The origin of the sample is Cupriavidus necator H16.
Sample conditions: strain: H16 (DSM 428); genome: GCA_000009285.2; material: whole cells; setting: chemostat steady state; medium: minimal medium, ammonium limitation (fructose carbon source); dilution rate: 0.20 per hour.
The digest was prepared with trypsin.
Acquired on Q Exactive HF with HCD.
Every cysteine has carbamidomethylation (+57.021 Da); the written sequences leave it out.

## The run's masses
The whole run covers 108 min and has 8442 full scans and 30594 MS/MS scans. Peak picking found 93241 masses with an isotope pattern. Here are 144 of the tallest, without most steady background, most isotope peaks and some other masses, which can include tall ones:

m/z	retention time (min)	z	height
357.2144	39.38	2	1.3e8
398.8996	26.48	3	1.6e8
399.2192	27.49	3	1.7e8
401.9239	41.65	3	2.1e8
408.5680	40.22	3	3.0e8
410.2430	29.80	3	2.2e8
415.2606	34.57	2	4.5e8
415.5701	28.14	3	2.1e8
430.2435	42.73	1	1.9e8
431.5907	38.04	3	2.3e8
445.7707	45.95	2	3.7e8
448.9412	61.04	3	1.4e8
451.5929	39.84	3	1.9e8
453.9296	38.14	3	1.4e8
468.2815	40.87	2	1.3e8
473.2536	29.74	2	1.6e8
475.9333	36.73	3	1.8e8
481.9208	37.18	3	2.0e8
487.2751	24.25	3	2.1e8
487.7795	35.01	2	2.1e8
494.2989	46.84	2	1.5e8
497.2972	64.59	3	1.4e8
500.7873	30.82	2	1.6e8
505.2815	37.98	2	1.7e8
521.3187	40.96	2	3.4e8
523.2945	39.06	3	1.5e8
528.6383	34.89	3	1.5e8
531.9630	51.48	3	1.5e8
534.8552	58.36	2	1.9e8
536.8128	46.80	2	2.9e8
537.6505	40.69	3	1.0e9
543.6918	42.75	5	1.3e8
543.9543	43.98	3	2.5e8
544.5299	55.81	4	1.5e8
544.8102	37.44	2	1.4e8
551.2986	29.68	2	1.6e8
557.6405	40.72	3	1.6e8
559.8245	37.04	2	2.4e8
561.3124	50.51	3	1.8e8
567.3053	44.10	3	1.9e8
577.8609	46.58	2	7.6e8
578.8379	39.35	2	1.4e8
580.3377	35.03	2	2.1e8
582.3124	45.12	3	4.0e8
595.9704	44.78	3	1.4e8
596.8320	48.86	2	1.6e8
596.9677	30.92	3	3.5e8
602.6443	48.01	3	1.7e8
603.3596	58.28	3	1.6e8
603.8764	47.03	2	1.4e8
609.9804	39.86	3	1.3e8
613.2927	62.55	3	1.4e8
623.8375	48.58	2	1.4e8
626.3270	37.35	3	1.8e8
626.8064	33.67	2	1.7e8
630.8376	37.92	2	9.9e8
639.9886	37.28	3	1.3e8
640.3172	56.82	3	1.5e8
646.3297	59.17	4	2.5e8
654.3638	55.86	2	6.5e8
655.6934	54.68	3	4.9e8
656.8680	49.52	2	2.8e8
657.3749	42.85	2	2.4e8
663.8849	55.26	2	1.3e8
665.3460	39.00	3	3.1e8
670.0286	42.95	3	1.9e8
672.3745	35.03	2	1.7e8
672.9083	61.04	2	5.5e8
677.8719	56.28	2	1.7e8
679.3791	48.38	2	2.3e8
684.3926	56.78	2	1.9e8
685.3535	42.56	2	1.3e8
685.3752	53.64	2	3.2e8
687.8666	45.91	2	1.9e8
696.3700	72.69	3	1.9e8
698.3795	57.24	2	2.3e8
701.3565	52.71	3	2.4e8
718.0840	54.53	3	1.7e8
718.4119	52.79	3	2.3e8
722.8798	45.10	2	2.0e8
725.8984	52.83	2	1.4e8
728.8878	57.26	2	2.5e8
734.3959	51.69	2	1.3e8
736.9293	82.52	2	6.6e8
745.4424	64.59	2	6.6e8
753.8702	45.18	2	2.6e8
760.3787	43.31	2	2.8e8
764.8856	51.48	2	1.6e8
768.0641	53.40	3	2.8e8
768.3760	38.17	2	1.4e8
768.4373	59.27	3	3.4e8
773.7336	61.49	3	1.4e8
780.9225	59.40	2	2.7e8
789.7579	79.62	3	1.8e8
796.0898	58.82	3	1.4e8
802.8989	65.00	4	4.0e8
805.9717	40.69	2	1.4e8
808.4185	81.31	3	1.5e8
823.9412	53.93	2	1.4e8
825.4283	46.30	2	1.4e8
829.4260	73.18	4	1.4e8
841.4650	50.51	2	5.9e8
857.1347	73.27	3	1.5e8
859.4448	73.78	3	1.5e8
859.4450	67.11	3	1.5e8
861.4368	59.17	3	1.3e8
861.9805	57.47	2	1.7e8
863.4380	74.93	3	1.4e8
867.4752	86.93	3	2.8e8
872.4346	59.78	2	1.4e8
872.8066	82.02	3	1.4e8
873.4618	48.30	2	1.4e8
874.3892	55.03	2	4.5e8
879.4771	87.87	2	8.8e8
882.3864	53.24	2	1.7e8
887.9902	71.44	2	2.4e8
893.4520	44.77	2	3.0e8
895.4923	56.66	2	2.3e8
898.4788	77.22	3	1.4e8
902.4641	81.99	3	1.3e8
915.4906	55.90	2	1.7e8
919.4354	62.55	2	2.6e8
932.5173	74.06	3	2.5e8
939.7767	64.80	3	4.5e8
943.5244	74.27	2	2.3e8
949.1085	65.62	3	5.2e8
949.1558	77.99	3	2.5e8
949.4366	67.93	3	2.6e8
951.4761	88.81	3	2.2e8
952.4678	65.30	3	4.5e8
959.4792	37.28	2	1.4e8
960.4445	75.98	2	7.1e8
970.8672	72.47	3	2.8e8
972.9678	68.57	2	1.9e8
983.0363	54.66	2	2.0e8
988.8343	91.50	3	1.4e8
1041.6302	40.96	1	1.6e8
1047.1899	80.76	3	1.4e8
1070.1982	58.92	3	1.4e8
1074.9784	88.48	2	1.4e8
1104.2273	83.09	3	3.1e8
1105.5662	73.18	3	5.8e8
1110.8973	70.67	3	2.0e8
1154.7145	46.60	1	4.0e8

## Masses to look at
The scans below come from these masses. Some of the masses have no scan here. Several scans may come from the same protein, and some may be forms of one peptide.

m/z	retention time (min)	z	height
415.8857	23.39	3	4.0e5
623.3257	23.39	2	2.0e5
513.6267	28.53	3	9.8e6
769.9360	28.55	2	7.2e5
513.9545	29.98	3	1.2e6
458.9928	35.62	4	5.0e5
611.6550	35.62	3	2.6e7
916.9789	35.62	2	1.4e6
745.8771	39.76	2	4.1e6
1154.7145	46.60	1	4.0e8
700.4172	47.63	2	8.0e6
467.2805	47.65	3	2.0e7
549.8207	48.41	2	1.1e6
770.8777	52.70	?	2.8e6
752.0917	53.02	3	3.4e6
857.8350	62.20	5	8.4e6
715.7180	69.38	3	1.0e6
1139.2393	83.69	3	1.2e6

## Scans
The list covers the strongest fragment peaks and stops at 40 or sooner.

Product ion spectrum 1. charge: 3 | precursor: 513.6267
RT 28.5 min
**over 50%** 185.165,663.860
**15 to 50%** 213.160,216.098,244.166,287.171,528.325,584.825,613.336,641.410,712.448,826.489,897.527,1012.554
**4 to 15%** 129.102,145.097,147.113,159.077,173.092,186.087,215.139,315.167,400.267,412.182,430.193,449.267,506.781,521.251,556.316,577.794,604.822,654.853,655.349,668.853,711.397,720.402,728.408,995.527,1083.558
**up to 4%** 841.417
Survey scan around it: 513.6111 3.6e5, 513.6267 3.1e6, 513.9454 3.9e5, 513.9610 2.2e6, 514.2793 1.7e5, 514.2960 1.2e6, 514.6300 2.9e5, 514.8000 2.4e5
Best match: VLTGGVDANALQRPK, high, 99%
Ion assignments: 129.10 is y1-H2O; 147.11 is y1; 159.08 is internal-TG; 185.17 is a2; 186.09 is internal-AN; 213.16 is b2; 215.14 is internal-LT; 216.10 is internal-TGG; 244.17 is y2; 315.17 is internal-TGGV; 400.27 is y3; 449.27 is y8(2+); 506.78 is y9(2+); 528.33 is y4; 556.32 is y10(2+); 584.83 is y11(2+); 604.82 is y12-NH3(2+); 613.34 is y12(2+); 641.41 is y5; 654.85 is y13-H2O(2+); 655.35 is y13-NH3(2+); 663.86 is y13(2+); 711.40 is y14-H2O(2+); 712.45 is y6; 720.40 is y14(2+); 826.49 is y7; 897.53 is y8; 995.53 is y9-NH3; 1012.55 is y9

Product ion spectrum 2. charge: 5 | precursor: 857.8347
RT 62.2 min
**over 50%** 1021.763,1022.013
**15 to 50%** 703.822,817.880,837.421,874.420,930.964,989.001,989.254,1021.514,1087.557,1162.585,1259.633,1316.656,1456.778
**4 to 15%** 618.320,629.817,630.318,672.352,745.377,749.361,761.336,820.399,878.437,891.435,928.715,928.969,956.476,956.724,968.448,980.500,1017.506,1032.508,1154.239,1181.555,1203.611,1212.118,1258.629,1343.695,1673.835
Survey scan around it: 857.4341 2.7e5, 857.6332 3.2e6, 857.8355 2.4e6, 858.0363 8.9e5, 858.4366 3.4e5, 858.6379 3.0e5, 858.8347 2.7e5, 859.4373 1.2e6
Best match: TVMLQHIAHAIANNHPEADLFVLLIDERPEEVTEMMR as its M+2 isotope, fairly high, 90%
Ion assignments: 703.82 is y11(2+); 761.34 is y12(2+); 817.88 is y13(2+); 874.42 is y14(2+); 930.96 is y15(2+); 980.50 is y16(2+); 1032.51 is b19(2+); 1154.24 is y30(3+); 1162.59 is b21(2+); 1203.61 is y20(2+); 1212.12 is b22(2+); 1316.66 is y22(2+)

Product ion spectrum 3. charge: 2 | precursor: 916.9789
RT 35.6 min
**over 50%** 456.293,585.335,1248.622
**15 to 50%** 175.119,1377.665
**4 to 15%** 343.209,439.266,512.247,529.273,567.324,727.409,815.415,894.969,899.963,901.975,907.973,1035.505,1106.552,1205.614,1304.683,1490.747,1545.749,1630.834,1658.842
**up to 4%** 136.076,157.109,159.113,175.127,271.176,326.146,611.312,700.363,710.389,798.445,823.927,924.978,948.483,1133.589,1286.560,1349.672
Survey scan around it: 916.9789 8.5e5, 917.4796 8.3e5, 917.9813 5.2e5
Best match: SVRGEVVASTFDEPAIR, high, 99%
Ion assignments: 157.11 is y1-H2O; 159.11 is a2; 175.12 is y1; 271.18 is y2-NH3; 343.21 is b3; 439.27 is y4-NH3; 456.29 is y4; 512.25 is b5-NH3; 529.27 is b5; 567.32 is y5-H2O; 585.34 is y5; 611.31 is b6-NH3; 700.36 is y6; 710.39 is b7-NH3; 727.41 is b7; 798.45 is b8; 815.42 is y15-NH3(2+); 823.93 is y15(2+); 907.97 is parent-H2O(2+); 948.48 is y8; 1035.51 is y9; 1106.55 is y10; 1133.59 is b11; 1205.61 is y11; 1248.62 is b12; 1304.68 is y12; 1349.67 is a13; 1377.67 is b13; 1490.75 is y14; 1545.75 is b15; 1630.83 is a16; 1658.84 is b16

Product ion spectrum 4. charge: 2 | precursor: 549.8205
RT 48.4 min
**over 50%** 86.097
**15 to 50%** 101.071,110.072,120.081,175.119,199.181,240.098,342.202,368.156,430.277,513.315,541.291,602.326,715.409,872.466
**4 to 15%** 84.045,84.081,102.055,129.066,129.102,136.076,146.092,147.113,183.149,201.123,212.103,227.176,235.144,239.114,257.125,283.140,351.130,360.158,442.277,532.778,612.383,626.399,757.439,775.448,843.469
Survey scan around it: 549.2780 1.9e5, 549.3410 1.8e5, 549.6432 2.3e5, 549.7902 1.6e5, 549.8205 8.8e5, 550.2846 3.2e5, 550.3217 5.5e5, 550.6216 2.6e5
Best match: IIDMIAPIGR, high, 99%
Ion assignments: 86.10 is imm L/I; 175.12 is y1; 199.18 is a2; 227.18 is b2; 342.20 is b3; 360.16 is internal-IDM; 442.28 is y4; 513.32 is y5; 626.40 is y6; 757.44 is y7; 872.47 is y8

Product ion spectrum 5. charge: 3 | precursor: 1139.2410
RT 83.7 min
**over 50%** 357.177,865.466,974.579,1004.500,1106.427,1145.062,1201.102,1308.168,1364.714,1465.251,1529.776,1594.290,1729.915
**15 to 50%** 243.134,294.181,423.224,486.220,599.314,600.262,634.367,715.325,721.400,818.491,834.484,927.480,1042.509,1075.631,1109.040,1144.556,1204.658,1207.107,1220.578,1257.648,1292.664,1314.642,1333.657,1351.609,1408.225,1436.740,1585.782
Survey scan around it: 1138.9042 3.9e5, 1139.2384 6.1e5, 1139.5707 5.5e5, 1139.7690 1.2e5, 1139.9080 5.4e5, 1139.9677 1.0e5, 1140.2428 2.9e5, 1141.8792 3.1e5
Best match: NLEEGGSLTIIATALIETGSRMDDVIYEEFK as its M+1 isotope, high, 99%
Ion assignments: 243.13 is internal-LE; 294.18 is y2; 357.18 is b3; 423.22 is y3; 486.22 is b4; 600.26 is b6; 715.33 is y5; 927.48 is y7; 1042.51 is y8; 1109.04 is y19(2+); 1144.56 is y20(2+); 1145.06 is y20(2+) iso1; 1201.10 is y21(2+); 1257.65 is y22(2+); 1308.17 is y23(2+); 1364.71 is y24(2+); 1408.23 is y25(2+); 1436.74 is y26(2+); 1465.25 is y27(2+); 1529.78 is y28(2+); 1585.78 is y29-NH3(2+); 1594.29 is y29(2+)

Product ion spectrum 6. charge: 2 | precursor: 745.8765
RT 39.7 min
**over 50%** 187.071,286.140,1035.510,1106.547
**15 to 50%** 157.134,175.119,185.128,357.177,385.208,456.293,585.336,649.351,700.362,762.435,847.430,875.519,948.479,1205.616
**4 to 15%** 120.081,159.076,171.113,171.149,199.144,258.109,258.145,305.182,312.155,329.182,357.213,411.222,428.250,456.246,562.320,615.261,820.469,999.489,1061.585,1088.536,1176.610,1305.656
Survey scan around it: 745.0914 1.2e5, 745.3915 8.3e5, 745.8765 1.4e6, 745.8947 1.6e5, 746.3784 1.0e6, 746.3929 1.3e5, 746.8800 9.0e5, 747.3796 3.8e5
Relative to scan 3, the neutral mass is about 342.20 Da lighter. The peaks in common include that scan's y1, y4, y5, y6, y8, y9, y10 and y11. Shifted by that mass: that scan's b5 to 187.07 (b2 here), b7 to 385.21 (b4 here), b8 to 456.25 (b5 here).
Best match: GEVVASTFDEPAIR, high, 99%
Ion assignments: 120.08 is imm F; 159.08 is a2; 171.11 is internal-VA; 171.15 is internal-VV-CO; 175.12 is y1; 187.07 is b2; 199.14 is internal-VV; 258.15 is a3; 286.14 is b3; 357.21 is a4; 385.21 is b4; 411.22 is internal-EPAI; 428.25 is a5; 456.25 is b5; 456.29 is y4; 585.34 is y5; 700.36 is y6; 847.43 is y7; 948.48 is y8; 1035.51 is y9; 1088.54 is y10-H2O; 1106.55 is y10; 1205.62 is y11
Likely interfering peptide: ALEDGEIISGTVTGK (2+, m/z 745.39): 185.13 is b2; 305.18 is y3; 562.32 is y6; 615.26 is b6; 649.35 is y7; 762.44 is y8; 875.52 is y9; 1061.59 is y11; 1176.61 is y12; 1305.66 is y13

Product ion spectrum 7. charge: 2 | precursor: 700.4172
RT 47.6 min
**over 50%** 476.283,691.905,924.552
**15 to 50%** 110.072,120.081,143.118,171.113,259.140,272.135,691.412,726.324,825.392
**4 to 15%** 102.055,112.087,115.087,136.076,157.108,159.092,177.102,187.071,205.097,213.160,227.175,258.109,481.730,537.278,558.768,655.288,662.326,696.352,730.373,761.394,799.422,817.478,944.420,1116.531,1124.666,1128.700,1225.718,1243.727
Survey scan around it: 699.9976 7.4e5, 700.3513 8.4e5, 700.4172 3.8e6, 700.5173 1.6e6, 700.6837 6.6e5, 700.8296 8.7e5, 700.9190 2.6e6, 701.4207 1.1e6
Best match: RDVVILLDSITR, high, 99%
Ion assignments: 112.09 is imm R-NH3; 157.11 is y1-H2O; 213.16 is internal-VI; 227.18 is internal-IL; 259.14 is y2-NH3; 272.14 is b2; 476.28 is y4; 691.41 is parent-H2O(2+); 691.91 is parent-NH3(2+); 817.48 is y7; 924.55 is b8; 1124.67 is b10; 1128.70 is y10; 1225.72 is b11; 1243.73 is y11

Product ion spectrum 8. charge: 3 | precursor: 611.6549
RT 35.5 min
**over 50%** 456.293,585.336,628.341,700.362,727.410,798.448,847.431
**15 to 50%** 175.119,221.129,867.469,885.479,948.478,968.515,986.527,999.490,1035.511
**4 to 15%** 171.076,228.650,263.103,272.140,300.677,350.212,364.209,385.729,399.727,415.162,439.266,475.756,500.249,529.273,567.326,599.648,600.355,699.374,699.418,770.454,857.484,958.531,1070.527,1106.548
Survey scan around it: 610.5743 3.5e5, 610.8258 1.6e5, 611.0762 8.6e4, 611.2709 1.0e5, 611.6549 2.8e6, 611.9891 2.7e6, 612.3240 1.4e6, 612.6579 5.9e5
Same neutral mass as scan 3, in a different charge state and at about the same time. The peaks in common include scan 3's b8, y1, y4, y5, y6, y8, y9 and y10.
Best match: SVRGEVVASTFDEPAIR, high, 99%
Ion assignments: 175.12 is y1; 228.65 is y4(2+); 263.10 is internal-FD; 364.21 is b7(2+); 399.73 is b8(2+); 439.27 is y4-NH3; 456.29 is y4; 529.27 is b5; 567.33 is y5-H2O; 585.34 is y5; 628.34 is b6; 699.42 is a7; 700.36 is y6; 727.41 is b7; 770.45 is a8; 798.45 is b8; 847.43 is y7; 857.48 is a9; 867.47 is b9-H2O; 885.48 is b9; 948.48 is y8; 958.53 is a10; 968.52 is b10-H2O; 986.53 is b10; 1035.51 is y9; 1106.55 is y10

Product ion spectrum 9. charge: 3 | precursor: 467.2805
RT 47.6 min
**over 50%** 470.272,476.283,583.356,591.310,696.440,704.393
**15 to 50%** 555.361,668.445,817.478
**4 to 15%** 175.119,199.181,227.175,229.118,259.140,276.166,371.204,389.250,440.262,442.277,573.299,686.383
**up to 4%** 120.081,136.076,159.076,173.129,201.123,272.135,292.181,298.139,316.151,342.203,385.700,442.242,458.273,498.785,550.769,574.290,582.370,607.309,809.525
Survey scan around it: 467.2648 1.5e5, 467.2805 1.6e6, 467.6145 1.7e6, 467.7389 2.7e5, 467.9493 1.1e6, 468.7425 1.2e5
Same neutral mass as scan 7, in a different charge state and at about the same time. Shared peaks include scan 7's b2, y4 and y7.
Best match: RDVVILLDSITR, high, 99%
Ion assignments: 173.13 is internal-SI-CO; 175.12 is y1; 199.18 is internal-IL-CO; 201.12 is internal-SI; 227.18 is internal-IL; 229.12 is internal-LD; 259.14 is y2-NH3; 272.14 is b2; 276.17 is y2; 292.18 is b5(2+); 298.14 is internal-LDS-H2O; 316.15 is internal-LDS; 342.20 is internal-LLD; 371.20 is b3; 389.25 is y3; 442.28 is a4; 458.27 is y4-H2O; 470.27 is b4; 476.28 is y4; 555.36 is a5; 573.30 is y5-H2O; 583.36 is b5; 591.31 is y5; 668.45 is a6; 686.38 is y6-H2O; 696.44 is b6; 704.39 is y6; 809.53 is b7; 817.48 is y7

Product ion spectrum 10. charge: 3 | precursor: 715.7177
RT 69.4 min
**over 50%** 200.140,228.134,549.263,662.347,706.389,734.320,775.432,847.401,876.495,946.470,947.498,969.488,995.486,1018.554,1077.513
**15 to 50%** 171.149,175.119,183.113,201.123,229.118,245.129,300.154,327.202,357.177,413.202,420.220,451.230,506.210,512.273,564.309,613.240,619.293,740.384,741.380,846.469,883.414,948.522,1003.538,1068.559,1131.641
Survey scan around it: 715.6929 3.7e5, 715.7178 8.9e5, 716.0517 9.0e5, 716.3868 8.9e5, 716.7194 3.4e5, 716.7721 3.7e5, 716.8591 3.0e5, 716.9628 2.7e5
Best match: NLEEGGSLTIIATALIETGSR, high, 99%
Ion assignments: 175.12 is y1; 200.14 is a2; 228.13 is b2; 357.18 is b3; 420.22 is y4; 549.26 is y5; 662.35 is y6; 775.43 is y7; 846.47 is y8; 883.41 is b9-H2O; 1018.55 is y10; 1131.64 is y11

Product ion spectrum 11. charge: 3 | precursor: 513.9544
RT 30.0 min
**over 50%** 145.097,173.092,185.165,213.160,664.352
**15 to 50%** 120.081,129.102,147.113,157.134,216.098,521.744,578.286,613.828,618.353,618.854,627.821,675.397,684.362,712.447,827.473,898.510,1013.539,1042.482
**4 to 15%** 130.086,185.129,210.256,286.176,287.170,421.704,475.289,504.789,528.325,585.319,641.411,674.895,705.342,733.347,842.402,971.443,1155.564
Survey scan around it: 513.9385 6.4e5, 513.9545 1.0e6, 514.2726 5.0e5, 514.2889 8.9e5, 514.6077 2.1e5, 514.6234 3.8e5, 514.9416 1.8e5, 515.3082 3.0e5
Relative to scan 1, this peptide measures about 0.98 Da heavier. Recurring here: that scan's b2, y1, y4, y5 and y6. Moved by the same mass, divided by the ion's charge: scan 1's y7 to 827.47, y8 to 898.51, y9 to 1013.54, y11(2+) to 585.32, y12(2+) to 613.83.
Best match: VLTGGVDAN[Deamidated]ALQRPK, high, 99%
Ion assignments: 129.10 is y1-H2O; 130.09 is y1-NH3; 147.11 is y1; 157.13 is internal-AL-CO; 185.13 is internal-AL; 185.17 is a2; 213.16 is b2; 216.10 is internal-TGG; 528.33 is y4; 585.32 is y11(2+); 613.83 is y12(2+); 641.41 is y5; 664.35 is y13(2+); 712.45 is y6; 827.47 is y7; 898.51 is y8; 1013.54 is y9

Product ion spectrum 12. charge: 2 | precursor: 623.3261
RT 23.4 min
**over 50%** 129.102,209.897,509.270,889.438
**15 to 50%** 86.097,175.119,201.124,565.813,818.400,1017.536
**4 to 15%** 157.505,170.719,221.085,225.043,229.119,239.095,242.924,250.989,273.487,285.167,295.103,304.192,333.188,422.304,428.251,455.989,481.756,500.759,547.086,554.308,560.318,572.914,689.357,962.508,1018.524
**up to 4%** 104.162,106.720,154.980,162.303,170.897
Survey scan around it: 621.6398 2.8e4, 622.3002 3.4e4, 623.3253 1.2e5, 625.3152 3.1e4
Best match: DIKAEENITGR, high, 99%
Ion assignments: 86.10 is imm L/I; 175.12 is y1; 201.12 is a2; 229.12 is b2; 333.19 is y3; 428.25 is b4; 500.76 is y9-NH3(2+); 509.27 is y9(2+); 560.32 is y5; 565.81 is y10(2+); 689.36 is y6; 818.40 is y7; 889.44 is y8; 1017.54 is y9

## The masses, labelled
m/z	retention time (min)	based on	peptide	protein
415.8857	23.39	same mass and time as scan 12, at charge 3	DIKAEENITGR	rho
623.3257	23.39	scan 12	DIKAEENITGR	rho
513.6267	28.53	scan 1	VLTGGVDANALQRPK	rho
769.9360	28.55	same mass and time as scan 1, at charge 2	VLTGGVDANALQRPK	rho
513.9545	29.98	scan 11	VLTGGVDAN[Deamidated]ALQRPK	rho
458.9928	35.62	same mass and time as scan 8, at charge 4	SVRGEVVASTFDEPAIR	rho
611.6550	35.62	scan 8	SVRGEVVASTFDEPAIR	rho
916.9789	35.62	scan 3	SVRGEVVASTFDEPAIR	rho
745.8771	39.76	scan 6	GEVVASTFDEPAIR	rho
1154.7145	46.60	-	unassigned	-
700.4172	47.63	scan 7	RDVVILLDSITR	rho
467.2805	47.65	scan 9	RDVVILLDSITR	rho
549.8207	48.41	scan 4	IIDMIAPIGR	rho
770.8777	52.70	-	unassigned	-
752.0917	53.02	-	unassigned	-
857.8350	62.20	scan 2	TVMLQHIAHAIANNHPEADLFVLLIDERPEEVTEMMR as its M+2 isotope	rho
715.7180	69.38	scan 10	NLEEGGSLTIIATALIETGSR	rho
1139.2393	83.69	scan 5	NLEEGGSLTIIATALIETGSRMDDVIYEEFK as its M+1 isotope	rho

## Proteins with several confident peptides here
- Scans 1, 2, 3, 4, 5, 6, 7, 8, 9, 10, 11 and 12: 9 peptides of Transcription termination factor Rho (rho, A0AAE5ZEC5). These scans cover residues 150-170, 185-238, 258-269, 284-298 and 306-336 of its 420 residues.